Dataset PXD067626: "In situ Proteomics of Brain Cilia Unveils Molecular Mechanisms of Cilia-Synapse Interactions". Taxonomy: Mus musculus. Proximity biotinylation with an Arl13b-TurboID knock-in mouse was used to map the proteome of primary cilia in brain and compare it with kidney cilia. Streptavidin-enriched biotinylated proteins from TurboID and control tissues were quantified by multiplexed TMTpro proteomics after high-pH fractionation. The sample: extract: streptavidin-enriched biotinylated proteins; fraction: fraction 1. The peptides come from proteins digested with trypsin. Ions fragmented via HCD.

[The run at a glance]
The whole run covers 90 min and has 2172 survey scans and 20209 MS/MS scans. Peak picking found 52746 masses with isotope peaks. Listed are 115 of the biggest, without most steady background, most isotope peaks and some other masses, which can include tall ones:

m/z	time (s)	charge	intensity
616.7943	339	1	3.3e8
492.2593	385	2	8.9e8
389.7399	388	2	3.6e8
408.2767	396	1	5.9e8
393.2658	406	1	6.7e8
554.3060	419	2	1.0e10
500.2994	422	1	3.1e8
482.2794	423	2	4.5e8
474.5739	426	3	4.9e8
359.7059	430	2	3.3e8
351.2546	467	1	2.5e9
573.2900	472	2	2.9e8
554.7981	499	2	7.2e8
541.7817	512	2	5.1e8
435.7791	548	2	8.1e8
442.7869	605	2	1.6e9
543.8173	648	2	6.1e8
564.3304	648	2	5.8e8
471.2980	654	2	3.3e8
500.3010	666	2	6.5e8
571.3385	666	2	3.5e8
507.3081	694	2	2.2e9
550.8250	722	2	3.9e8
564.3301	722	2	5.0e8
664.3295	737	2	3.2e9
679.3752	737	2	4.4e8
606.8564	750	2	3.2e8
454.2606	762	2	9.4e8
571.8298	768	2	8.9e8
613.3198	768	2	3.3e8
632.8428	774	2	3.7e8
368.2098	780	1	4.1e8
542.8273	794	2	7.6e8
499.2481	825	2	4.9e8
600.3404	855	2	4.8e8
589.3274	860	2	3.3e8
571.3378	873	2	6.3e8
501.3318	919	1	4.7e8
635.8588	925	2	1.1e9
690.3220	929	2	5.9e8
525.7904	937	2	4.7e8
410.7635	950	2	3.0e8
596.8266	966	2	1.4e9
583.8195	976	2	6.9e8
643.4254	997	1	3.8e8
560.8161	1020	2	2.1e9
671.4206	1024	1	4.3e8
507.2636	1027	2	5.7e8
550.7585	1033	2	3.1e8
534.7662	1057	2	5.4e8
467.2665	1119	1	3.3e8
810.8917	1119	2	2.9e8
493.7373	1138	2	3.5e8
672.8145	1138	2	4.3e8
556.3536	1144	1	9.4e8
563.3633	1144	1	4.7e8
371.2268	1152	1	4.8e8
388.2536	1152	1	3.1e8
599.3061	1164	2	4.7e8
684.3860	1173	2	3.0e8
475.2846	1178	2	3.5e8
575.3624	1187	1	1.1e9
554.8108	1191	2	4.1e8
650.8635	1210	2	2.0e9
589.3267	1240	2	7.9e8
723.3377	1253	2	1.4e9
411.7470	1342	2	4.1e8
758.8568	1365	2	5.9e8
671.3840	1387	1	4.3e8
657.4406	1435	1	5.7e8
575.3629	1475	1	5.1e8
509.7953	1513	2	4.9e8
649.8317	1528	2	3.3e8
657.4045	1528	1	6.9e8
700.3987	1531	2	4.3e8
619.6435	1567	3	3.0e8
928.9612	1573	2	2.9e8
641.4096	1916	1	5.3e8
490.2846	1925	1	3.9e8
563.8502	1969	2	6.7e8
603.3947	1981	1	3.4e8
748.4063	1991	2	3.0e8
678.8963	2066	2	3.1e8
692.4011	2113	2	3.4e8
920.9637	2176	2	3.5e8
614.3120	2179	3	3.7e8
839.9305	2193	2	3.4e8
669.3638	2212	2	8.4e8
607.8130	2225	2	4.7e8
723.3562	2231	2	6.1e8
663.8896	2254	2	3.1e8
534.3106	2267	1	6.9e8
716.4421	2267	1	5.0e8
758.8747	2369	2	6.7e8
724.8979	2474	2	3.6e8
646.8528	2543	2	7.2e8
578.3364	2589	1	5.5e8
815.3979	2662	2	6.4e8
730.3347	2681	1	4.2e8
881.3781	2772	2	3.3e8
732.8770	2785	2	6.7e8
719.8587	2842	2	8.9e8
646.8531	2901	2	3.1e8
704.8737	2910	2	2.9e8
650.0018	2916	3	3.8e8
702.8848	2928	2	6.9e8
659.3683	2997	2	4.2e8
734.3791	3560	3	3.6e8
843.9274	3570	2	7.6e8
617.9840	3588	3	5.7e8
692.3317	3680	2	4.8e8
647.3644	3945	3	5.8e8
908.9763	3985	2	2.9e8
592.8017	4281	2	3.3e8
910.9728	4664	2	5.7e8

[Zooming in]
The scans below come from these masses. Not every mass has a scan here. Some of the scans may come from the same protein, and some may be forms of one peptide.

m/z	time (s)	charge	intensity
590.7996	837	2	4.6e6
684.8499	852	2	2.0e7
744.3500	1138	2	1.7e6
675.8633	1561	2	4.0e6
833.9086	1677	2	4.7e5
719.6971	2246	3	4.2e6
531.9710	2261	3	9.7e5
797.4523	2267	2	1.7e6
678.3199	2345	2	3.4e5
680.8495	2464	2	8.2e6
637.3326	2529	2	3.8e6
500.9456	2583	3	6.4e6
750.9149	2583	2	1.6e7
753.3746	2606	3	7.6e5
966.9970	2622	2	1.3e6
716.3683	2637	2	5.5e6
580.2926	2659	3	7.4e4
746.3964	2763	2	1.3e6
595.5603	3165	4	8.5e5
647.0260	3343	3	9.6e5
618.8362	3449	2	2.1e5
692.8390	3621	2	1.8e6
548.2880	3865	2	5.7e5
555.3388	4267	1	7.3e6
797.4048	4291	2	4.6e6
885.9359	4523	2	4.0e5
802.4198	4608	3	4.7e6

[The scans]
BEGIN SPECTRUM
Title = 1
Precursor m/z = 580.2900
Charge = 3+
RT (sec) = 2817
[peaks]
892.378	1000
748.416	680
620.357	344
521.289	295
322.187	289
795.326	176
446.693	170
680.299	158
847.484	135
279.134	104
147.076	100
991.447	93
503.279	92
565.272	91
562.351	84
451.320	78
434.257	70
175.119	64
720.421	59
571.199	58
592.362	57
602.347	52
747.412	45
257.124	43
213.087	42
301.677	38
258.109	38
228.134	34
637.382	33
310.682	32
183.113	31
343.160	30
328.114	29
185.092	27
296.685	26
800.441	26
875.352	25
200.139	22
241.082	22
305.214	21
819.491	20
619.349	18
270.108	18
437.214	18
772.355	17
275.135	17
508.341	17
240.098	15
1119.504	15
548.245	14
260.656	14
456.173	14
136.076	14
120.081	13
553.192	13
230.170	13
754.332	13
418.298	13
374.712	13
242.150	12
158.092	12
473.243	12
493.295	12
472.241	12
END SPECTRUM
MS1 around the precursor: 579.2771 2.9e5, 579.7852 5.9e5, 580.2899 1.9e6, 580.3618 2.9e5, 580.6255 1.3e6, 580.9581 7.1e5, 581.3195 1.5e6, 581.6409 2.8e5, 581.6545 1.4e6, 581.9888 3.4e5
Suggested sequence: (tmtpro)-ESVQVPDDQDFR
Reliability: 99%
Protein: START domain-containing protein 10 (Stard10, Q9JMD3)
Assignments:
- 120.08: Imm-F
- 158.09: y1-NH3
- 175.12: y1
- 185.09: int. PD-CO
- 200.14: int. VQ-CO
- 213.09: int. PD
- 228.13: int. VQ
- 305.21: tag ion
- 322.19: y2
- 328.11: int. PDD
- 434.26: b1
- 437.21: y3
- 446.69: y7^2
- 456.17: int. PDDQ
- 493.30: a2
- 503.28: b2-H2O
- 521.29: b2
- 548.25: y4-NH3
- 565.27: y4
- 571.20: int. PDDQD
- 592.36: a3
- 602.35: b3-H2O
- 620.36: b3
- 680.30: y5
- 720.42: a4
- 748.42: b4
- 795.33: y6
- 819.49: a5
- 847.48: b5
- 875.35: y7-NH3
- 892.38: y7
- 991.45: y8
- 1119.50: y9

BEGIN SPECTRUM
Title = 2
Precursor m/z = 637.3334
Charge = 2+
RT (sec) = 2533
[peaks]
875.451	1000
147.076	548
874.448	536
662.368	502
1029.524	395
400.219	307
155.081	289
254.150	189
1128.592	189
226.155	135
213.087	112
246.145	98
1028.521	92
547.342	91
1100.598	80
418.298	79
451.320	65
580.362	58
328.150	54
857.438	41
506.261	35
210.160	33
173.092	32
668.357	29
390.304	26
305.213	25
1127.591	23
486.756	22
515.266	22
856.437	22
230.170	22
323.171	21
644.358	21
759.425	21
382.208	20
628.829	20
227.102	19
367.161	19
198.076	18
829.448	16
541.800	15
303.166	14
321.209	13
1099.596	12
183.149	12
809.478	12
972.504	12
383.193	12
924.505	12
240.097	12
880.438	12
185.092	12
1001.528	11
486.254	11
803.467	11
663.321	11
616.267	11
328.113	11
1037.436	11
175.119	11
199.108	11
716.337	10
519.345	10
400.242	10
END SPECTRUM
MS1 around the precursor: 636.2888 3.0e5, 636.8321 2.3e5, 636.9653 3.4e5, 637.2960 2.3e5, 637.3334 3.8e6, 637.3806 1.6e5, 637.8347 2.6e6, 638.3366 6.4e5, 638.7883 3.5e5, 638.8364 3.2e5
Suggested sequence: (tmtpro)-LEDPDPGVQ
Reliability: 99%
Protein: AP-3 complex subunit delta-1 (Ap3d1, O54774)
Assignments:
- 147.08: y1
- 155.08: int. PG
- 185.09: int. DP-CO
- 213.09: int. DP
- 246.15: y2
- 254.15: int. PGV
- 303.17: y3
- 305.21: tag ion
- 328.11: int. DPD
- 367.16: int. PDPG
- 382.21: y4-H2O
- 383.19: y4-NH3
- 390.30: a1
- 400.22: y4
- 418.30: b1
- 519.35: a2
- 547.34: b2
- 644.36: b3-H2O
- 662.37: b3
- 759.43: b4
- 856.44: b5-H2O
- 874.45: b5
- 1028.52: b7
- 1099.60: a8
- 1127.59: b8

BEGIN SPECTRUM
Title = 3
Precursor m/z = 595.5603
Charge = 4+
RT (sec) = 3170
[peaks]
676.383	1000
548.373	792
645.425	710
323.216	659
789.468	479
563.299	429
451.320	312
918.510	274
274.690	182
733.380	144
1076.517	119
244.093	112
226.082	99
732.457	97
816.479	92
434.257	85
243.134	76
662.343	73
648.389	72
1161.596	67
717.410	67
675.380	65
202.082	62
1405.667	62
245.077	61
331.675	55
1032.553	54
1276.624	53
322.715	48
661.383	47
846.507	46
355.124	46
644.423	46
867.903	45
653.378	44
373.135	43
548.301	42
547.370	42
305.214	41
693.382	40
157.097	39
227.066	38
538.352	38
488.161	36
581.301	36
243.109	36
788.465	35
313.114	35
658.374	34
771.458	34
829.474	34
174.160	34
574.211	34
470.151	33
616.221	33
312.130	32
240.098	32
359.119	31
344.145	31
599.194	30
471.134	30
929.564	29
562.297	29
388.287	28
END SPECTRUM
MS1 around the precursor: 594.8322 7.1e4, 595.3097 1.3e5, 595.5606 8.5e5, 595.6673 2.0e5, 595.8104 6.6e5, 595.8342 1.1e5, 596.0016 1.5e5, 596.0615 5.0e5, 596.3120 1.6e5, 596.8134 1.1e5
Suggested sequence: (tmtpro)-EELLENEDEQNSPPK(tmtpro)
Reliability: 99%
Protein: Sister chromatid cohesion protein PDS5 homolog B (Pds5b, Q4VA53)
Assignments:
- 202.08: int. NS
- 226.08: int. EN-H2O
- 227.07: int. ED-H2O
- 243.11: int. QN
- 243.13: int. EL
- 244.09: int. EN
- 245.08: int. ED
- 274.69: y2^2
- 305.21: tag ion
- 323.22: y3^2
- 355.12: int. ENE-H2O
- 359.12: int. NED
- 373.14: int. ENE
- 434.26: b1
- 451.32: y1
- 488.16: int. ENED
- 548.37: y2
- 563.30: b2
- 645.43: y3
- 648.39: a3
- 658.37: b3-H2O
- 676.38: b3
- 732.46: y4
- 771.46: b4-H2O
- 789.47: b4
- 829.47: y5-NH3
- 846.51: y5
- 918.51: b5
- 1032.55: b6
- 1161.60: b7
- 1276.62: b8
- 1405.67: b9

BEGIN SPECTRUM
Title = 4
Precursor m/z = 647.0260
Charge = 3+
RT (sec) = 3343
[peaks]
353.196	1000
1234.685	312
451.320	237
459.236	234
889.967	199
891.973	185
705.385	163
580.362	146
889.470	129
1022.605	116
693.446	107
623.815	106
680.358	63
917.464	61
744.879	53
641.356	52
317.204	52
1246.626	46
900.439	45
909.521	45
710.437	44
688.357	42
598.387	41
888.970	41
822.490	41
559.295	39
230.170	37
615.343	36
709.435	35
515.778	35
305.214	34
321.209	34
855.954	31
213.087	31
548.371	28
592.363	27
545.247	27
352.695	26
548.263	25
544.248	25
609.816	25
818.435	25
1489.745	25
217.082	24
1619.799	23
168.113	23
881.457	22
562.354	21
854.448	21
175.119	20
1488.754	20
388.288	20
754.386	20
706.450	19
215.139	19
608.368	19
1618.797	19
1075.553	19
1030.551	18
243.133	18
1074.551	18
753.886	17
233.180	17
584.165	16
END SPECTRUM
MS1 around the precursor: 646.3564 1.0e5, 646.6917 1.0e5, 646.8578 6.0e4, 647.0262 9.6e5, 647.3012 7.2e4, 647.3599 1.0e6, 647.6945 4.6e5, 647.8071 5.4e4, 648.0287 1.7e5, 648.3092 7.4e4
Suggested sequence: (tmtpro)-REDPDLSELEK(tmtpro)
Reliability: 99%
Protein: Sister chromatid cohesion protein PDS5 homolog B (Pds5b, Q4VA53)
Assignments:
- 213.09: int. DP
- 215.14: int. EL-CO
- 217.08: int. SE
- 243.13: int. EL
- 305.21: tag ion
- 353.20: b3^2
- 451.32: y1
- 459.24: b5^2
- 515.78: b6^2
- 559.30: b7^2
- 562.35: y2-H2O
- 580.36: y2
- 623.82: b8^2
- 641.36: prec-NH3^3
- 680.36: b9^2
- 688.36: b3-NH3
- 693.45: y3
- 705.39: b3
- 744.88: b10^2
- 822.49: y4
- 889.47: a5
- 900.44: b5-NH3
- 909.52: y5
- 917.46: b5
- 1022.61: y6
- 1030.55: b6
- 1234.69: y8
- 1246.63: b8
- 1488.75: b10
- 1489.75: b10 isotope

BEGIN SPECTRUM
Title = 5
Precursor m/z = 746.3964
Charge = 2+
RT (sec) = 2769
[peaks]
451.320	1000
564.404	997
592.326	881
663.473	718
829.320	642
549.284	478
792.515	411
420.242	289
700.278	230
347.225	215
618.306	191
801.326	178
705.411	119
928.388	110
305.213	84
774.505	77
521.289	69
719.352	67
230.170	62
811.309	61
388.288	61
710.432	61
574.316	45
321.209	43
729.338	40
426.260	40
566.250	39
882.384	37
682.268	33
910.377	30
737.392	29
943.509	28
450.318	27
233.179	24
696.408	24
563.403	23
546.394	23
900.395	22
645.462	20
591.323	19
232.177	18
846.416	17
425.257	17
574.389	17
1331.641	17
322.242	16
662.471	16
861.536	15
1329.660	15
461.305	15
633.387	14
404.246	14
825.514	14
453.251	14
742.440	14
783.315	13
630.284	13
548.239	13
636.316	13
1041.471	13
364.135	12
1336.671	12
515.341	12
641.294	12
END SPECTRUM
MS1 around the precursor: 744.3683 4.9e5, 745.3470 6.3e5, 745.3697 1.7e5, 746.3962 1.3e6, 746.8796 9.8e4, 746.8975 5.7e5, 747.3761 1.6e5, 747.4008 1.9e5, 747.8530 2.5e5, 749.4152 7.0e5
Suggested sequence: (tmtpro)-DEC(triox)EVLK(tmtpro)
Reliability: 90%
Protein: AP-3 complex subunit delta-1 (Ap3d1, O54774)
Assignments:
- 305.21: tag ion
- 420.24: b1
- 451.32: y1
- 521.29: a2
- 546.39: y2-H2O
- 549.28: b2
- 564.40: y2
- 645.46: y3-H2O
- 663.47: y3
- 682.27: b3-H2O
- 700.28: b3
- 737.39: prec-H2O^2
- 774.51: y4-H2O
- 792.52: y4
- 801.33: a4
- 811.31: b4-H2O
- 829.32: b4
- 900.40: a5
- 910.38: b5-H2O
- 928.39: b5
- 943.51: y5
- 1041.47: b6

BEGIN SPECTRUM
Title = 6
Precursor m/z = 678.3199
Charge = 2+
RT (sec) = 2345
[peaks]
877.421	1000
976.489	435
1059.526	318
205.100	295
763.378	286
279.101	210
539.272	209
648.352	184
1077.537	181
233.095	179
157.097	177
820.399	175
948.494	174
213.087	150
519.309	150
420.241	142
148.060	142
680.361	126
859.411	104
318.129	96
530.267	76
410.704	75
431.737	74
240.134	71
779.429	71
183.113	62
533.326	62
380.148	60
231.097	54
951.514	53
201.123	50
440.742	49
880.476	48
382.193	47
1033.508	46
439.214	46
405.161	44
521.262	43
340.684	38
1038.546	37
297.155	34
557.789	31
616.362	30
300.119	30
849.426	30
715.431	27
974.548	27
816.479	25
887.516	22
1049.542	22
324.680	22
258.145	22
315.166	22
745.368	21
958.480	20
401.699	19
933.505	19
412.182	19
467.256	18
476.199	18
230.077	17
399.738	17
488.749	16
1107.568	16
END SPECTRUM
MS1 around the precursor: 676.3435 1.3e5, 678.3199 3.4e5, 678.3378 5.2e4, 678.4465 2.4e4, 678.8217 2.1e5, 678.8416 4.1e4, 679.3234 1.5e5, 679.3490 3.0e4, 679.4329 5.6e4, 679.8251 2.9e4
Suggested sequence: (tmtpro)-DVEDGGVTME
Reliability: 99%
Protein: Bystin (Bysl, O54825)
Assignments:
- 148.06: y1
- 157.10: int. GV
- 183.11: int. VT-H2O
- 201.12: int. VT
- 205.10: int. TM-CO
- 230.08: int. DGG
- 233.10: int. TM
- 240.13: int. GVT-H2O
- 258.15: int. GVT
- 279.10: y2
- 315.17: int. GGVT
- 380.15: y3
- 420.24: b1
- 519.31: b2
- 648.35: b3
- 745.37: b4-H2O
- 763.38: b4
- 820.40: b5
- 849.43: a6
- 859.41: b6-H2O
- 877.42: b6
- 948.49: a7
- 958.48: b7-H2O
- 976.49: b7
- 1049.54: a8
- 1059.53: b8-H2O
- 1077.54: b8

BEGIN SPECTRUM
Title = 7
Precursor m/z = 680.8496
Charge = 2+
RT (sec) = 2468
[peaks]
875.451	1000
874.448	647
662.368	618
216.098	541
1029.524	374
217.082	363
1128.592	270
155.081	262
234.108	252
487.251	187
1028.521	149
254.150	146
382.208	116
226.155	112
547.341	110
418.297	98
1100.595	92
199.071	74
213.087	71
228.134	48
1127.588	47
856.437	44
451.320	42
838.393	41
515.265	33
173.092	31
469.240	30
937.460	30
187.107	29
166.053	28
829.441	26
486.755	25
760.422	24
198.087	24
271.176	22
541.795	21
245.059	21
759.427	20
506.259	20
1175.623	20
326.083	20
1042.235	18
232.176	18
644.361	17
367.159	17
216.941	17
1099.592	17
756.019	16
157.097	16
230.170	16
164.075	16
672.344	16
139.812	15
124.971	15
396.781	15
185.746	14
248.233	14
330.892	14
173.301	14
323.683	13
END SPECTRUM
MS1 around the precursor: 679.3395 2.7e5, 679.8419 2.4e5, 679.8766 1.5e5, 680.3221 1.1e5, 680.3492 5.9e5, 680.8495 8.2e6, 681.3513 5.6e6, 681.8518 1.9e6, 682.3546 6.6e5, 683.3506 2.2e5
Compared with scan 2, this peptide measures about 87.03 Da heavier. Recurring here: that scan's b1, b2, b3, b4, b5, b7 and b8. Moved by the same mass: scan 2's y1 to 234.11 (y2 here), y4 to 487.25 (y5 here).
Suggested sequence: (tmtpro)-LEDPDPGVQS
Reliability: 99%
Protein: AP-3 complex subunit delta-1 (Ap3d1, O54774)
Assignments:
- 155.08: int. PG
- 157.10: int. GV
- 213.09: int. DP
- 216.10: y2-H2O
- 217.08: y2-NH3
- 228.13: int. VQ
- 234.11: y2
- 254.15: int. PGV
- 367.16: int. PDPG
- 382.21: int. PGVQ
- 418.30: b1
- 469.24: y5-H2O
- 487.25: y5
- 547.34: b2
- 644.36: b3-H2O
- 662.37: b3
- 759.43: b4
- 856.44: b5-H2O
- 874.45: b5
- 1028.52: b7
- 1099.59: a8
- 1127.59: b8

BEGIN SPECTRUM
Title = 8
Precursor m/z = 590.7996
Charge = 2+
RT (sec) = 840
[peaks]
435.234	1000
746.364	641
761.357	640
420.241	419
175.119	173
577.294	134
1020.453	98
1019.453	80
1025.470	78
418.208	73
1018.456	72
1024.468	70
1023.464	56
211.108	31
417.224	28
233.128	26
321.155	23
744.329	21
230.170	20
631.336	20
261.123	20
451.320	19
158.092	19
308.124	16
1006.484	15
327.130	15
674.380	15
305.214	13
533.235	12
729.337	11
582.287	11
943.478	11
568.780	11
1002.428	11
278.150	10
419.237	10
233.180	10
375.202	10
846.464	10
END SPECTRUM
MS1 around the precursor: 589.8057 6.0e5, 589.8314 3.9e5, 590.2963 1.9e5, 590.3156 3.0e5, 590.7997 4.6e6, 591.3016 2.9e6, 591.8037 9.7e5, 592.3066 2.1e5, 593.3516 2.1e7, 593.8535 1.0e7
Suggested sequence: (tmtpro)-DPNDPYR
Reliability: 90%
Protein: AP-3 complex subunit delta-1 (Ap3d1, O54774)
Assignments:
- 158.09: y1-NH3
- 175.12: y1
- 233.13: int. PY-CO
- 261.12: int. PY
- 305.21: tag ion
- 321.16: y2-NH3
- 327.13: int. PND
- 417.22: y3-H2O
- 418.21: y3-NH3
- 420.24: b1
- 435.23: y3
- 533.24: y4-NH3
- 582.29: prec-NH3^2
- 631.34: b3
- 729.34: b4-NH3
- 744.33: y6-NH3
- 746.36: b4
- 761.36: y6
- 1006.48: b6

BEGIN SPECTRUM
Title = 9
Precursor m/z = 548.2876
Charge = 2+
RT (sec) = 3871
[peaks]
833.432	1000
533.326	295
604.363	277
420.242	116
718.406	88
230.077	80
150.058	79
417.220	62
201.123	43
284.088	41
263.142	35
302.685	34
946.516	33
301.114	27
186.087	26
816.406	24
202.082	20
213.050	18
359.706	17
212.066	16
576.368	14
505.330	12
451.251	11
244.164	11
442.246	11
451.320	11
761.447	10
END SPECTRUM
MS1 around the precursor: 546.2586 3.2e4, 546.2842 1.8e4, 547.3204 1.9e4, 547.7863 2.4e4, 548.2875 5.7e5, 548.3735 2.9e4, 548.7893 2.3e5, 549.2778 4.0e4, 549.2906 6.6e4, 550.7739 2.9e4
Suggested sequence: (tmtpro)-DLANDIM
Reliability: 99%
Protein: AP-3 complex subunit delta-1 (Ap3d1, O54774)
Assignments:
- 150.06: y1
- 186.09: int. AN
- 202.08: int. ND-CO
- 230.08: int. ND
- 263.14: y2
- 301.11: int. AND
- 420.24: b1
- 505.33: a2
- 533.33: b2
- 576.37: a3
- 604.36: b3
- 718.41: b4
- 816.41: b5-NH3
- 833.43: b5
- 946.52: b6

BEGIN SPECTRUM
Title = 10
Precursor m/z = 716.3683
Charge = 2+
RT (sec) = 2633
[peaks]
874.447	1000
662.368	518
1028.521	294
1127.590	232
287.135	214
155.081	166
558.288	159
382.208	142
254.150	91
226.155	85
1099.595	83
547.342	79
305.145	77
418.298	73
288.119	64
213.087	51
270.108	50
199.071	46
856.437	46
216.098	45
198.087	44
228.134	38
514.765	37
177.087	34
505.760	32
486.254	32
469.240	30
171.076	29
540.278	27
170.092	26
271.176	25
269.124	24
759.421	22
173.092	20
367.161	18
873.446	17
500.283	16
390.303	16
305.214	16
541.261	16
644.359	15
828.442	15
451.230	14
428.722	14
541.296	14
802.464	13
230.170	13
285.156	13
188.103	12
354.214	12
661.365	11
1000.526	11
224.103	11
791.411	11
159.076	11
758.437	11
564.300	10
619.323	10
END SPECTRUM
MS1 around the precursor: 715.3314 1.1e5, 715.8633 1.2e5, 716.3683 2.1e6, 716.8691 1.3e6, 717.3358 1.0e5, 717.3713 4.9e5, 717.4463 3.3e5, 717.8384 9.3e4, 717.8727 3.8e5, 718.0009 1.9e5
Against scan 7, this peptide measures about 71.04 Da heavier. Recurring here: scan 7's b1, b2, b3, b4, b5, b7 and b8. Moved by the same mass: scan 7's y2 to 305.15 (y3 here), y5 to 558.29 (y6 here).
Suggested sequence: (tmtpro)-LEDPDPGVQSA
Reliability: 99%
Protein: AP-3 complex subunit delta-1 (Ap3d1, O54774)
Assignments:
- 155.08: int. PG
- 159.08: y2-H2O
- 177.09: y2
- 188.10: int. QS-CO
- 198.09: int. QS-H2O
- 213.09: int. DP
- 216.10: int. QS
- 228.13: int. VQ
- 254.15: int. PGV
- 270.11: int. DPG
- 285.16: int. GVQ
- 287.14: y3-H2O
- 288.12: y3-NH3
- 305.15: y3
- 305.21: tag ion
- 367.16: int. PDPG
- 382.21: int. PGVQ
- 390.30: a1
- 418.30: b1
- 469.24: int. PGVQS
- 540.28: y6-H2O
- 541.26: y6-NH3
- 547.34: b2
- 558.29: y6
- 644.36: b3-H2O
- 662.37: b3
- 759.42: b4
- 856.44: b5-H2O
- 874.45: b5
- 1000.53: a7
- 1028.52: b7
- 1099.60: a8
- 1127.59: b8

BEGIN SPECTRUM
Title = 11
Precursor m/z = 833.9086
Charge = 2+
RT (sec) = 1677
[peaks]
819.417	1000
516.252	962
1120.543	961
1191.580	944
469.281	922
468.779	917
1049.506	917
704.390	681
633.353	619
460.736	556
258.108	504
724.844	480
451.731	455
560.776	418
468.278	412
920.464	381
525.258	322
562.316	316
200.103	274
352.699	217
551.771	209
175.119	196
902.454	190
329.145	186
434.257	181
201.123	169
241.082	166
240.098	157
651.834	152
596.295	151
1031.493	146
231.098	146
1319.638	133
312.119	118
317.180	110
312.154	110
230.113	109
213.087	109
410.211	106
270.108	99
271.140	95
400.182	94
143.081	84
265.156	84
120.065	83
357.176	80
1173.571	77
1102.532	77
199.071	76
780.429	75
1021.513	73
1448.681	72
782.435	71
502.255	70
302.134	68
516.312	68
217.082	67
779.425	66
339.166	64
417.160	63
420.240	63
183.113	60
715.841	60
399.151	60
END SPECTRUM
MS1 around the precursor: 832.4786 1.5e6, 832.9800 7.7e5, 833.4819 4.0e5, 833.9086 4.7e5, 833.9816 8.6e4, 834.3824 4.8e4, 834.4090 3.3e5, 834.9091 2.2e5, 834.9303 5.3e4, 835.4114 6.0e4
Suggested sequence: (tmtpro)-EQAADTEAAQEVT
Reliability: 99%
Protein: AP-3 complex subunit delta-1 (Ap3d1, O54774)
Assignments:
- 120.07: y1
- 143.08: int. AA
- 199.07: int. DT-H2O
- 200.10: int. QA
- 201.12: y2-H2O
- 213.09: int. TE-H2O
- 217.08: int. DT
- 230.11: int. QE-CO
- 231.10: int. TE
- 240.10: int. QE-H2O
- 258.11: int. QE
- 271.14: int. QAA
- 302.13: int. TEA
- 329.15: int. AQE
- 339.17: int. QEV-H2O
- 357.18: int. QEV
- 400.18: int. EAAQ
- 417.16: int. ADTE
- 434.26: b1
- 562.32: b2
- 633.35: b3
- 704.39: b4
- 819.42: b5
- 902.45: b6-H2O
- 920.46: b6
- 1021.51: a7
- 1031.49: b7-H2O
- 1049.51: b7
- 1102.53: b8-H2O
- 1120.54: b8
- 1173.57: b9-H2O
- 1191.58: b9
- 1319.64: b10
- 1448.68: b11

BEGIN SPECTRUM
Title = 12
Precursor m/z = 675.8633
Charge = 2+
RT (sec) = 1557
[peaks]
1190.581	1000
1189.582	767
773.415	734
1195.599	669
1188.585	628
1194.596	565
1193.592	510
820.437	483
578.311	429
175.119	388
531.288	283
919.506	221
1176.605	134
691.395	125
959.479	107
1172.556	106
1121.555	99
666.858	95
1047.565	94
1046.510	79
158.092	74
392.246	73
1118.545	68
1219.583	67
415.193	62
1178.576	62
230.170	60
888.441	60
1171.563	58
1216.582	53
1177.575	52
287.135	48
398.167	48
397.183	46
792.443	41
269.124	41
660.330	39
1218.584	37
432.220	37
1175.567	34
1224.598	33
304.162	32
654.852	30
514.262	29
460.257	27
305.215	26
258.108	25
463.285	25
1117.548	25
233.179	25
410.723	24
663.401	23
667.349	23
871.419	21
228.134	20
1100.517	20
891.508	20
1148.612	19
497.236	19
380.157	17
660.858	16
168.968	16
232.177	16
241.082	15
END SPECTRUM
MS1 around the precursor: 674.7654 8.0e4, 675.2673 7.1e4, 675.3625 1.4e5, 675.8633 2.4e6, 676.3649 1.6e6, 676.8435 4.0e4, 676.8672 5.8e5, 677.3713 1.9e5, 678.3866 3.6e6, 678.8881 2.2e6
Suggested sequence: (tmtpro)-SADLEVQER
Reliability: 99%
Protein: AP-3 complex subunit delta-1 (Ap3d1, O54774)
Assignments:
- 158.09: y1-NH3
- 175.12: y1
- 287.14: y2-NH3
- 304.16: y2
- 305.22: tag ion
- 392.25: b1
- 415.19: y3-NH3
- 432.22: y3
- 463.29: b2
- 514.26: y4-NH3
- 531.29: y4
- 578.31: b3
- 660.33: y5
- 663.40: a4
- 666.86: prec-H2O^2
- 667.35: prec-NH3^2
- 691.40: b4
- 773.42: y6
- 792.44: a5
- 820.44: b5
- 871.42: y7-NH3
- 888.44: y7
- 891.51: a6
- 919.51: b6
- 959.48: y8
- 1047.57: b7
- 1148.61: a8
- 1176.61: b8

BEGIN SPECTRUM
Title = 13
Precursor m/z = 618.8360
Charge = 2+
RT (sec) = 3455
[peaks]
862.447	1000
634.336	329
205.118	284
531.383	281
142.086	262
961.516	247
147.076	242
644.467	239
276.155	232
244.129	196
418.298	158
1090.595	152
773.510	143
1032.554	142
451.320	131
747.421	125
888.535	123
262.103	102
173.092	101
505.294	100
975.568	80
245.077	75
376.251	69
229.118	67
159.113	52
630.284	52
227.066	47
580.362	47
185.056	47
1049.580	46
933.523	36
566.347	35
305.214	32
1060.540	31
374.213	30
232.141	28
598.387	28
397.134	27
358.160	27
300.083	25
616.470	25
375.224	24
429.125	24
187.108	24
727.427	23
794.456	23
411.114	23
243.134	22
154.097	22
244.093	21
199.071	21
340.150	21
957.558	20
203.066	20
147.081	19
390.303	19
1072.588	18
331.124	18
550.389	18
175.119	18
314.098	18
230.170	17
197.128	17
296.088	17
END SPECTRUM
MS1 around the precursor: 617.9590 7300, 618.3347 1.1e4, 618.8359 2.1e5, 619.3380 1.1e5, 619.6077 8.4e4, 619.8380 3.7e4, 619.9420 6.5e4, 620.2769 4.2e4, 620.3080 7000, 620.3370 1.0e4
Suggested sequence: (tmtpro)-ILIEDSDQ
Reliability: 99%
Protein: AP-3 complex subunit delta-1 (Ap3d1, O54774)
Assignments:
- 147.08: y1
- 244.09: y2-H2O
- 245.08: y2-NH3
- 262.10: y2
- 305.21: tag ion
- 331.12: y3-H2O
- 340.15: int. IED-H2O
- 358.16: int. IED
- 390.30: a1
- 418.30: b1
- 531.38: b2
- 616.47: a3
- 644.47: b3
- 773.51: b4
- 888.54: b5
- 957.56: b6-H2O
- 975.57: b6
- 1072.59: b7-H2O
- 1090.60: b7

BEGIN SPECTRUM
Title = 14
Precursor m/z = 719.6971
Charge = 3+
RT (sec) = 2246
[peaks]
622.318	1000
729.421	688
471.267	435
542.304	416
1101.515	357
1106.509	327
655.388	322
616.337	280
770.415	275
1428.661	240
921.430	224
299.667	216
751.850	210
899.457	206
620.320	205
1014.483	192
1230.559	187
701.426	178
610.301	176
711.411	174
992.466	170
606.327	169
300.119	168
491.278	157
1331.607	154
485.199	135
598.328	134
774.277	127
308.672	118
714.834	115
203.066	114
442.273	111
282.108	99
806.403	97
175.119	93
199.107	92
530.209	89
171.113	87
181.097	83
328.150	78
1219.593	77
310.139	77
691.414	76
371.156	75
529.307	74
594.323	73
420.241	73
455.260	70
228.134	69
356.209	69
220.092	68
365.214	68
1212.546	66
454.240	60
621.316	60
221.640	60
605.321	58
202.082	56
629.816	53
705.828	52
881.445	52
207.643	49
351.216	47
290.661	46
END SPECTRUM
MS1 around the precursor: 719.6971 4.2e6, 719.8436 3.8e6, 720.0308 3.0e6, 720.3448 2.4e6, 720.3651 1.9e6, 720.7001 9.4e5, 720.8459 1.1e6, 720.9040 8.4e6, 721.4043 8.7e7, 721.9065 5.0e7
Suggested sequence: (tmtpro)-HSSLPTESDEDIAPAQR
Reliability: 99%
Protein: AP-3 complex subunit delta-1 (Ap3d1, O54774)
Assignments:
- 171.11: int. PT-CO
- 175.12: y1
- 181.10: int. PT-H2O
- 199.11: int. PT
- 203.07: int. SD
- 221.64: b1^2
- 299.67: b3-H2O^2
- 308.67: b3^2
- 310.14: int. PTE-H2O
- 328.15: int. PTE
- 356.21: b4-H2O^2
- 365.21: b4^2
- 442.27: b1
- 454.24: y4-NH3
- 455.26: b6-H2O^2
- 471.27: y4
- 529.31: b2
- 530.21: int. PTESD
- 542.30: y5
- 598.33: b3-H2O
- 616.34: b3
- 629.82: b9^2
- 655.39: y6
- 701.43: a4
- 705.83: y13-H2O^2
- 711.41: b4-H2O
- 714.83: y13^2
- 729.42: b4
- 751.85: b11^2
- 770.42: y7
- 881.45: y8-H2O
- 899.46: y8
- 1014.48: y9
- 1101.52: y10
- 1212.55: y11-H2O
- 1230.56: y11
- 1331.61: y12
- 1428.66: y13

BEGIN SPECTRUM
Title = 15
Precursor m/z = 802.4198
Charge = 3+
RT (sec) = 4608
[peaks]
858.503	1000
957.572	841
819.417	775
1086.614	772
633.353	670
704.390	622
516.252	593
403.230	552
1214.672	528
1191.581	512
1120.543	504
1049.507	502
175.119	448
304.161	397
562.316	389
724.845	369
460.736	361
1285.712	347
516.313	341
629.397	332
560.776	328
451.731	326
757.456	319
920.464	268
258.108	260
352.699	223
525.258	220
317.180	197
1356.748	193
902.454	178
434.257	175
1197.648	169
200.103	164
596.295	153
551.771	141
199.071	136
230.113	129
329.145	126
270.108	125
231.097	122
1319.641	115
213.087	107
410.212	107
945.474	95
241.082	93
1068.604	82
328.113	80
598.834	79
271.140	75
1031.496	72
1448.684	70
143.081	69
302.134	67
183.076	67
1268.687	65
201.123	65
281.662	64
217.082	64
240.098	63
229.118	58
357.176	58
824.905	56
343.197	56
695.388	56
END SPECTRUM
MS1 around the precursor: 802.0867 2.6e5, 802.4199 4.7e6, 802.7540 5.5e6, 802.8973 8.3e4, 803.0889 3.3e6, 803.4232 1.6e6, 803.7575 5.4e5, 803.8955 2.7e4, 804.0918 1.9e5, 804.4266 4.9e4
Relative to scan 11, this peptide measures about 738.43 Da heavier. Recurring here: scan 11's b4, b5, b6, b7, b8, b9, b10 and b11. Shifted by that mass: scan 11's y1 to 858.50 (y7 here).
Suggested sequence: (tmtpro)-EQAADTEAAQEVTQLLVER
Reliability: 99%
Protein: AP-3 complex subunit delta-1 (Ap3d1, O54774)
Assignments:
- 143.08: int. AA
- 175.12: y1
- 199.07: int. DT-H2O
- 200.10: int. QA
- 201.12: int. VT
- 213.09: int. TE-H2O
- 217.08: int. DT
- 229.12: int. EV
- 230.11: int. TQ
- 231.10: int. TE
- 240.10: int. QE-H2O
- 258.11: int. QE
- 271.14: int. QAA
- 302.13: int. TEA
- 304.16: y2
- 329.15: int. AQE
- 343.20: int. TQL
- 357.18: int. QEV
- 403.23: y3
- 434.26: b1
- 516.31: y4
- 562.32: b2
- 598.83: y10-H2O^2
- 629.40: y5
- 633.35: b3
- 704.39: b4
- 757.46: y6
- 819.42: b5
- 858.50: y7
- 902.45: b6-H2O
- 920.46: b6
- 957.57: y8
- 1031.50: b7-H2O
- 1049.51: b7
- 1068.60: y9-H2O
- 1086.61: y9
- 1120.54: b8
- 1191.58: b9
- 1197.65: y10-NH3
- 1214.67: y10
- 1268.69: y11-NH3
- 1285.71: y11
- 1319.64: b10
- 1356.75: y12
- 1448.68: b11

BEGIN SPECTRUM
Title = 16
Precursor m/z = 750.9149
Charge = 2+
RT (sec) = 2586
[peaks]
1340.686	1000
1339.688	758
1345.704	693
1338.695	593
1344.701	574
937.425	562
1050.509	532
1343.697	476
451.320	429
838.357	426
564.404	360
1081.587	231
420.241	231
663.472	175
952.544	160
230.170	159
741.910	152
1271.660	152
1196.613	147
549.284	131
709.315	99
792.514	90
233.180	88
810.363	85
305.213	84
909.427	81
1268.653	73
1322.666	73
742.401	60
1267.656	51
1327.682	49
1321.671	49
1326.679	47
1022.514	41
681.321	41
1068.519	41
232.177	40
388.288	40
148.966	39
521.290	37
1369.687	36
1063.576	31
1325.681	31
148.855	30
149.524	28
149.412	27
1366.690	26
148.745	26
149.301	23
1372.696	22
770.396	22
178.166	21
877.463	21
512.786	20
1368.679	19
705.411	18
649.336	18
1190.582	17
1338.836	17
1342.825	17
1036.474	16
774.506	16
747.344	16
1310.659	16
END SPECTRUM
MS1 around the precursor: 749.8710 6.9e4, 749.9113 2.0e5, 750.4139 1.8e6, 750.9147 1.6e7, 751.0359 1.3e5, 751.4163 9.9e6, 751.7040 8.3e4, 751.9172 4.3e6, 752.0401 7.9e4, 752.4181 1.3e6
Against scan 5, the neutral mass is about 9.04 Da heavier. The peaks in common include that scan's b1, b2, y1, y2, y3 and y4. Moved by the same mass: that scan's b3 to 709.32, b4 to 838.36, b5 to 937.43, b6 to 1050.51, y5 to 952.54.
Suggested sequence: (tmtpro)-DEC(cam)EVLK(tmtpro)
Reliability: 99%
Protein: AP-3 complex subunit delta-1 (Ap3d1, O54774)
Assignments:
- 305.21: tag ion
- 420.24: b1
- 451.32: y1
- 521.29: a2
- 549.28: b2
- 564.40: y2
- 663.47: y3
- 681.32: a3
- 709.32: b3
- 741.91: prec-H2O^2
- 742.40: prec-NH3^2
- 774.51: y4-H2O
- 792.51: y4
- 810.36: a4
- 838.36: b4
- 909.43: a5
- 937.43: b5
- 952.54: y5
- 1022.51: a6
- 1050.51: b6
- 1063.58: y6-H2O
- 1081.59: y6

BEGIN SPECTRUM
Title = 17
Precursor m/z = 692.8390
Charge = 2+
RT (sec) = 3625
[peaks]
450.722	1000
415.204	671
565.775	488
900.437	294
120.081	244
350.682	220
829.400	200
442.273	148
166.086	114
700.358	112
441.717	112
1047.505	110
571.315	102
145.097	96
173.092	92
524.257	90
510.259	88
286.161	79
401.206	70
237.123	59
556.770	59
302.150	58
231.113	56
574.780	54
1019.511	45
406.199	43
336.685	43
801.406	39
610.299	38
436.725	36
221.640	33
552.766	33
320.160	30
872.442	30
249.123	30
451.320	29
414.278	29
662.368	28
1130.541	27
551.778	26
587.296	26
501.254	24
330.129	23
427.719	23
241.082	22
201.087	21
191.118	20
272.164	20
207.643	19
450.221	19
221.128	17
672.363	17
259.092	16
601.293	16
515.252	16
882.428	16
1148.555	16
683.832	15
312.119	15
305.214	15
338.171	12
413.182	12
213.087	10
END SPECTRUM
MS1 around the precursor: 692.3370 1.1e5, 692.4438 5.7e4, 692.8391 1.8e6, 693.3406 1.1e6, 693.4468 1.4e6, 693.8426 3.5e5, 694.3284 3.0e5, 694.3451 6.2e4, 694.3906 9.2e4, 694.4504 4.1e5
Suggested sequence: (tmtpro)-HEEEAFTAF
Reliability: 99%
Protein: Small ribosomal subunit protein mS34 (Mrps34, Q9JIK9)
Assignments:
- 120.08: Imm-F
- 145.10: int. TA-CO
- 166.09: y1
- 173.09: int. TA
- 201.09: int. EA
- 221.13: int. FT-CO
- 231.11: int. FT-H2O
- 237.12: y2
- 241.08: int. EE-H2O
- 249.12: int. FT
- 259.09: int. EE
- 305.21: tag ion
- 312.12: int. EEA-H2O
- 320.16: y3-H2O
- 330.13: int. EEA
- 338.17: y3
- 406.20: b4-H2O^2
- 414.28: a1
- 415.20: b4^2
- 441.72: b5-H2O^2
- 442.27: b1
- 450.72: b5^2
- 515.25: b6-H2O^2
- 524.26: b6^2
- 565.78: b7-H2O^2
- 571.32: b2
- 574.78: b7^2
- 601.29: b8-H2O^2
- 610.30: b8^2
- 672.36: a3
- 683.83: prec-H2O^2
- 700.36: b3
- 801.41: a4
- 829.40: b4
- 872.44: a5
- 882.43: b5-H2O
- 900.44: b5
- 1019.51: a6
- 1047.51: b6
- 1130.54: b7-H2O
- 1148.56: b7

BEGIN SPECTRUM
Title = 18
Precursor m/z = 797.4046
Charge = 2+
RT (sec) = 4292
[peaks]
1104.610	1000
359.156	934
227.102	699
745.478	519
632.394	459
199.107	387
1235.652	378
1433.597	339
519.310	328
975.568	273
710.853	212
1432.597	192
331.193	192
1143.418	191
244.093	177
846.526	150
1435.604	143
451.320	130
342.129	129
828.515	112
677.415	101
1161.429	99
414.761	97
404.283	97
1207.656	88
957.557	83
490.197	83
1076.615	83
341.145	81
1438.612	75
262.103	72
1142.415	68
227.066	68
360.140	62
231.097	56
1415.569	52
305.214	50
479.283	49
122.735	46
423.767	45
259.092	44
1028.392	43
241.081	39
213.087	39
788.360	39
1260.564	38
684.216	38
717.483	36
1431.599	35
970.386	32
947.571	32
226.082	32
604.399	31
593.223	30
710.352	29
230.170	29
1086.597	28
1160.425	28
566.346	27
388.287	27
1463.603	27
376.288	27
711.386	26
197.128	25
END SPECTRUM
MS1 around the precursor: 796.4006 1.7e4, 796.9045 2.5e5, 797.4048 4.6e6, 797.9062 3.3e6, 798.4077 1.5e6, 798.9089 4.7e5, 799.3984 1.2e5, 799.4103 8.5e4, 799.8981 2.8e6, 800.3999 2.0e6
Suggested sequence: (tmtpro)-VDIITEEMPEN
Reliability: 99%
Protein: AP-3 complex subunit delta-1 (Ap3d1, O54774)
Assignments:
- 199.11: int. PE-CO
- 213.09: int. TE-H2O
- 227.10: int. PE
- 231.10: int. TE
- 241.08: int. EE-H2O
- 244.09: y2-H2O
- 259.09: int. EE
- 262.10: y2
- 305.21: tag ion
- 341.15: y3-H2O
- 342.13: y3-NH3
- 359.16: y3
- 360.14: int. TEE
- 376.29: a1
- 404.28: b1
- 490.20: y4
- 519.31: b2
- 604.40: a3
- 632.39: b3
- 717.48: a4
- 745.48: b4
- 828.52: b5-H2O
- 846.53: b5
- 947.57: a6
- 957.56: b6-H2O
- 975.57: b6
- 1076.62: a7
- 1086.60: b7-H2O
- 1104.61: b7
- 1207.66: a8
- 1235.65: b8

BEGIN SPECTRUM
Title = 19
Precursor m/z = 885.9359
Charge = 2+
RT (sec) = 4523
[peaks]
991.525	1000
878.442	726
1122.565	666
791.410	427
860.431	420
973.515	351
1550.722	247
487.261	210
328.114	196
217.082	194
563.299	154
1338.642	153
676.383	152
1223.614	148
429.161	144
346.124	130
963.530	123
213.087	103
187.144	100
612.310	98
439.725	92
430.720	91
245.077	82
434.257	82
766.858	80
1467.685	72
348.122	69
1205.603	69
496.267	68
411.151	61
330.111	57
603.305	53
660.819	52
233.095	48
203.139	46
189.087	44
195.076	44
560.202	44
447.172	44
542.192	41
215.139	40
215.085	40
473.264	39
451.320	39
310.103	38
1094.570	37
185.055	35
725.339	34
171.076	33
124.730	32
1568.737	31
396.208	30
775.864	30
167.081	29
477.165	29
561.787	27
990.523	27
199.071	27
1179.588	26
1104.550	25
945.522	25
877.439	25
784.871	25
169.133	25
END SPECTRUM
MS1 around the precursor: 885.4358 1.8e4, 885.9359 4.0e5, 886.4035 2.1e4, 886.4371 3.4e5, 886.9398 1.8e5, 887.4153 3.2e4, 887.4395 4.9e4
Suggested sequence: (tmtpro)-EELDSLMTDETIA
Reliability: 99%
Protein: Small COPII coat GTPase SAR1B (Sar1b, Q9CQC9)
Assignments:
- 187.14: int. TI-CO
- 189.09: int. TD-CO
- 199.07: int. TD-H2O
- 203.14: y2
- 215.09: int. MT-H2O
- 215.14: int. TI
- 217.08: int. TD
- 233.10: int. MT
- 245.08: int. DE
- 328.11: int. TDE-H2O
- 330.11: int. MTD-H2O
- 346.12: int. TDE
- 348.12: int. MTD
- 434.26: b1
- 447.17: int. TDET
- 477.17: int. MTDE
- 563.30: b2
- 676.38: b3
- 791.41: b4
- 860.43: b5-H2O
- 878.44: b5
- 963.53: a6
- 973.52: b6-H2O
- 991.53: b6
- 1094.57: a7
- 1104.55: b7-H2O
- 1122.57: b7
- 1205.60: b8-H2O
- 1223.61: b8
- 1338.64: b9
- 1467.69: b10
- 1550.72: b11-H2O
- 1568.74: b11

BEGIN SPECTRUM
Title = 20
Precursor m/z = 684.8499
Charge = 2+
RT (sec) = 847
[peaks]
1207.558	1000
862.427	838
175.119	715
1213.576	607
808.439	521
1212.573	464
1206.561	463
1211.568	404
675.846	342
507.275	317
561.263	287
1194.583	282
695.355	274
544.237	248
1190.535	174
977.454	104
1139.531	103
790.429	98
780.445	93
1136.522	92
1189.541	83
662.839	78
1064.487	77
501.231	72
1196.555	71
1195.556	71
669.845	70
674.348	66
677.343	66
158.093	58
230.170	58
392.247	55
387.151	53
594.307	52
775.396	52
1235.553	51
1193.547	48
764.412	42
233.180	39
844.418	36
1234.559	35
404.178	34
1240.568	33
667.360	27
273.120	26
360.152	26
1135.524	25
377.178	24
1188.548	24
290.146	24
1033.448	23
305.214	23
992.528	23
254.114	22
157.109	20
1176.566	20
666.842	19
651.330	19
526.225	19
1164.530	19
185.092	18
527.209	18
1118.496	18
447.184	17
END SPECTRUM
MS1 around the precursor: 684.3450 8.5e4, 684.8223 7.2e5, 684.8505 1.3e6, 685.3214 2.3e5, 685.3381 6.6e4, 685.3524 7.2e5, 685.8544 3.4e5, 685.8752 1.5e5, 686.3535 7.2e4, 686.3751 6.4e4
Suggested sequence: (tmtpro)-SDSTIPSSDR
Reliability: 99%
Protein: Isoform 2 of Ankyrin-2 (Ank2, Q8C8R3-2)
Assignments:
- 157.11: y1-H2O
- 158.09: y1-NH3
- 175.12: y1
- 185.09: int. PS
- 273.12: y2-NH3
- 290.15: y2
- 305.21: tag ion
- 360.15: y3-NH3
- 377.18: y3
- 387.15: int. PSSD
- 392.25: b1
- 447.18: y4-NH3
- 507.28: b2
- 544.24: y5-NH3
- 561.26: y5
- 594.31: b3
- 667.36: a4
- 674.35: y6
- 675.85: prec-H2O^2
- 677.34: b4-H2O
- 695.36: b4
- 775.40: y7
- 780.45: a5
- 790.43: b5-H2O
- 808.44: b5
- 844.42: y8-H2O
- 862.43: y8
- 977.45: y9
- 992.53: b7
- 1176.57: b9-H2O
- 1194.58: b9

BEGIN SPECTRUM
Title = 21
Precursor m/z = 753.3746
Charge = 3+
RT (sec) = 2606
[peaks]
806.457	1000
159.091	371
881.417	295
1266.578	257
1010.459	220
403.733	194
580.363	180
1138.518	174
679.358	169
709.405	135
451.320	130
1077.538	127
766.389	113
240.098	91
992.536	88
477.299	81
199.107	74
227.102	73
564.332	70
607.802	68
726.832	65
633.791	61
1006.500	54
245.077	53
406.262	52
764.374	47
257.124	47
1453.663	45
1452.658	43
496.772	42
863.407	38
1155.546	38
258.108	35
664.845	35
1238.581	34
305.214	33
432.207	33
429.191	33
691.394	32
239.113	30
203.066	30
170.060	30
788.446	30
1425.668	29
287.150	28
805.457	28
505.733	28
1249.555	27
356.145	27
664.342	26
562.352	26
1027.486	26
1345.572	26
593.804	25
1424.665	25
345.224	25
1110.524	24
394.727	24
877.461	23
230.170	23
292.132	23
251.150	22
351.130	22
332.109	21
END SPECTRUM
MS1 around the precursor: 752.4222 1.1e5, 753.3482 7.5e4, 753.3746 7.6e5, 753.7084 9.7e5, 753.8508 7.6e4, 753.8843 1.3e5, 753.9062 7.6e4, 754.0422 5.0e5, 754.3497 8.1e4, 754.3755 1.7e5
Suggested sequence: (tmtpro)-TASDSDEQQWPEEK(tmtpro)
Reliability: 99%
Protein: Sister chromatid cohesion protein PDS5 homolog B (Pds5b, Q4VA53)
Assignments:
- 159.09: Imm-W
- 199.11: int. PE-CO
- 203.07: int. SD
- 227.10: int. PE
- 240.10: int. EQ-H2O
- 245.08: int. DE
- 257.12: int. QQ
- 258.11: int. EQ
- 305.21: tag ion
- 332.11: int. SDE
- 356.15: int. PEE
- 394.73: y4-H2O^2
- 403.73: y4^2
- 406.26: b1
- 451.32: y1
- 477.30: b2
- 496.77: y5^2
- 562.35: y2-H2O
- 564.33: b3
- 580.36: y2
- 679.36: b4
- 691.39: y3-H2O
- 709.41: y3
- 766.39: b5
- 788.45: y4-H2O
- 806.46: y4
- 863.41: b6-H2O
- 881.42: b6
- 992.54: y5
- 1010.46: b7
- 1110.52: a8
- 1138.52: b8
- 1238.58: a9
- 1249.56: b9-NH3
- 1266.58: b9
- 1424.67: a10
- 1425.67: a10 isotope
- 1452.66: b10
- 1453.66: b10 isotope

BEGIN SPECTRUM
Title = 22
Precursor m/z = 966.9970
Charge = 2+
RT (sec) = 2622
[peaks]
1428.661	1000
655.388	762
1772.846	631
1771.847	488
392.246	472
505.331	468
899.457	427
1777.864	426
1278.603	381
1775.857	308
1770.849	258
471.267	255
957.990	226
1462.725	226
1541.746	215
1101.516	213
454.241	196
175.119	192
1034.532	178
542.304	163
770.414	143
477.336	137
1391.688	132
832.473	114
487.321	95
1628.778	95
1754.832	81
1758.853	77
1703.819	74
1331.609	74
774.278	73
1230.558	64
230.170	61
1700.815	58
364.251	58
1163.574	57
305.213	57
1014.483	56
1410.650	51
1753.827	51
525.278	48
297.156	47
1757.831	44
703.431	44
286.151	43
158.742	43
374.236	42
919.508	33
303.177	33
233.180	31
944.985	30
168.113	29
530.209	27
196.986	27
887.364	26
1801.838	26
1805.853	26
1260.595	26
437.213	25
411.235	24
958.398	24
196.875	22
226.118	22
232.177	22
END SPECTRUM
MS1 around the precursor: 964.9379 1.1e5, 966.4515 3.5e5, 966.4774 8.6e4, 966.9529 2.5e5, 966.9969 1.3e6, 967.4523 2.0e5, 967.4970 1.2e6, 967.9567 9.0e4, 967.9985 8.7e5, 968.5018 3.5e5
Against scan 14, the neutral mass is about 224.09 Da lighter. Recurring here: that scan's y6, y7, y8, y9, y10, y11, y12 and y13. Shifted by that mass: that scan's b3 to 392.25 (b1 here), b4 to 505.33 (b2 here).
Suggested sequence: (tmtpro)-SLPTESDEDIAPAQR
Reliability: 99%
Protein: AP-3 complex subunit delta-1 (Ap3d1, O54774)
Assignments:
- 175.12: y1
- 286.15: y2-NH3
- 297.16: int. PAQ
- 303.18: y2
- 305.21: tag ion
- 364.25: a1
- 392.25: b1
- 454.24: y4-NH3
- 471.27: y4
- 477.34: a2
- 487.32: b2-H2O
- 505.33: b2
- 525.28: y5-NH3
- 530.21: int. PTESD
- 542.30: y5
- 655.39: y6
- 703.43: b4
- 770.41: y7
- 832.47: b5
- 899.46: y8
- 919.51: b6
- 957.99: prec-H2O^2
- 1014.48: y9
- 1034.53: b7
- 1101.52: y10
- 1163.57: b8
- 1230.56: y11
- 1260.60: b9-H2O
- 1278.60: b9
- 1331.61: y12
- 1391.69: b10
- 1410.65: y13-H2O
- 1428.66: y13
- 1462.73: b11
- 1541.75: y14

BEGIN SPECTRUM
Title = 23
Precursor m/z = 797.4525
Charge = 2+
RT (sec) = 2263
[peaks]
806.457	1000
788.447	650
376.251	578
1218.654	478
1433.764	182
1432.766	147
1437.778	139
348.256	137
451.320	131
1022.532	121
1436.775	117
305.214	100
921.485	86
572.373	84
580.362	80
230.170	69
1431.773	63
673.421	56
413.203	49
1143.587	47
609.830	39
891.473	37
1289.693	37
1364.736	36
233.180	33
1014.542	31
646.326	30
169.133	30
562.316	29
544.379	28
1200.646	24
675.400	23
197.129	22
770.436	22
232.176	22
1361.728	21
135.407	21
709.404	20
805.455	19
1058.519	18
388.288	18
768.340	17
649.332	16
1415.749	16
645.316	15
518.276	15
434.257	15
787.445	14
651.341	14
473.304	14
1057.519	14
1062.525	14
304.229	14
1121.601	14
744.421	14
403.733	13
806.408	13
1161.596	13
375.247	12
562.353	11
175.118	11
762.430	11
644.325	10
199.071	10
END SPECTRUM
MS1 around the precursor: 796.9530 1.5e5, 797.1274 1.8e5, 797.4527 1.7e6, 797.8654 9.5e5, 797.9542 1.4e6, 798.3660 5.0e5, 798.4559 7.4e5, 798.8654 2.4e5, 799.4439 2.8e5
Suggested sequence: (tmtpro)-APVTDPEEK(tmtpro)
Reliability: 99%
Protein: Sister chromatid cohesion protein PDS5 homolog B (Pds5b, Q4VA53)
Assignments:
- 169.13: int. PV-CO
- 197.13: int. PV
- 305.21: tag ion
- 348.26: a1
- 376.25: b1
- 403.73: y4^2
- 413.20: int. PVTD
- 451.32: y1
- 473.30: b2
- 544.38: a3
- 562.35: y2-H2O
- 572.37: b3
- 580.36: y2
- 609.83: y8^2
- 673.42: b4
- 709.40: y3
- 770.44: b5-H2O
- 788.45: b5
- 806.46: y4
- 921.49: y5
- 1014.54: b7
- 1022.53: y6
- 1121.60: y7
- 1143.59: b8
- 1200.65: y8-H2O
- 1218.65: y8

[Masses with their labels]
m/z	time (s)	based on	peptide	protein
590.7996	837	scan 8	(tmtpro)-DPNDPYR	Ap3d1
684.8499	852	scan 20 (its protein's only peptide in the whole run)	(tmtpro)-SDSTIPSSDR	Ank2 (rests on one peptide)
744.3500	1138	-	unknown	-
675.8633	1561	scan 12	(tmtpro)-SADLEVQER	Ap3d1
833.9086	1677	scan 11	(tmtpro)-EQAADTEAAQEVT	Ap3d1
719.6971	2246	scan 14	(tmtpro)-HSSLPTESDEDIAPAQR	Ap3d1
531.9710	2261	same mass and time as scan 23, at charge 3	(tmtpro)-APVTDPEEK(tmtpro)	Pds5b
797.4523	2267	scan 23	(tmtpro)-APVTDPEEK(tmtpro)	Pds5b
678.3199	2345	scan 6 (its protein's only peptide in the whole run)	(tmtpro)-DVEDGGVTME	Bysl (rests on one peptide)
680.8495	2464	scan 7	(tmtpro)-LEDPDPGVQS	Ap3d1
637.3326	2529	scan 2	(tmtpro)-LEDPDPGVQ	Ap3d1
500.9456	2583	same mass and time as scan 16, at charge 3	(tmtpro)-DEC(cam)EVLK(tmtpro)	Ap3d1
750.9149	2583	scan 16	(tmtpro)-DEC(cam)EVLK(tmtpro)	Ap3d1
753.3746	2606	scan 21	(tmtpro)-TASDSDEQQWPEEK(tmtpro)	Pds5b
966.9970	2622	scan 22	(tmtpro)-SLPTESDEDIAPAQR	Ap3d1
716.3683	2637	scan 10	(tmtpro)-LEDPDPGVQSA	Ap3d1
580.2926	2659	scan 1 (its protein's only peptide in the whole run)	(tmtpro)-ESVQVPDDQDFR	Stard10 (rests on one peptide)
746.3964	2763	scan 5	(tmtpro)-DEC(triox)EVLK(tmtpro)	Ap3d1
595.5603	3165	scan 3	(tmtpro)-EELLENEDEQNSPPK(tmtpro)	Pds5b
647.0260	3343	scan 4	(tmtpro)-REDPDLSELEK(tmtpro)	Pds5b
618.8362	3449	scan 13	(tmtpro)-ILIEDSDQ	Ap3d1
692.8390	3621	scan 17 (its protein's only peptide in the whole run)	(tmtpro)-HEEEAFTAF	Mrps34 (rests on one peptide)
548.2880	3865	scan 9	(tmtpro)-DLANDIM	Ap3d1
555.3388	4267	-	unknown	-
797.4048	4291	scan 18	(tmtpro)-VDIITEEMPEN	Ap3d1
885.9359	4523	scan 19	(tmtpro)-EELDSLMTDETIA	Sar1b
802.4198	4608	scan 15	(tmtpro)-EQAADTEAAQEVTQLLVER	Ap3d1

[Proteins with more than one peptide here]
- Scans 2, 5, 7, 8, 9, 10, 11, 12, 13, 14, 15, 16, 18 and 22: 13 peptides of AP-3 complex subunit delta-1 (Ap3d1, O54774). These scans cover residues 146-152, 192-202, 310-317, 538-556, 563-571, 753-780, 790-796 and 896-902 of its 1199 residues.
- Scans 3, 4, 21 and 23: 4 peptides of Sister chromatid cohesion protein PDS5 homolog B (Pds5b, Q4VA53). These scans cover residues 1201-1211, 1218-1226, 1253-1266 and 1270-1284 of its 1446 residues.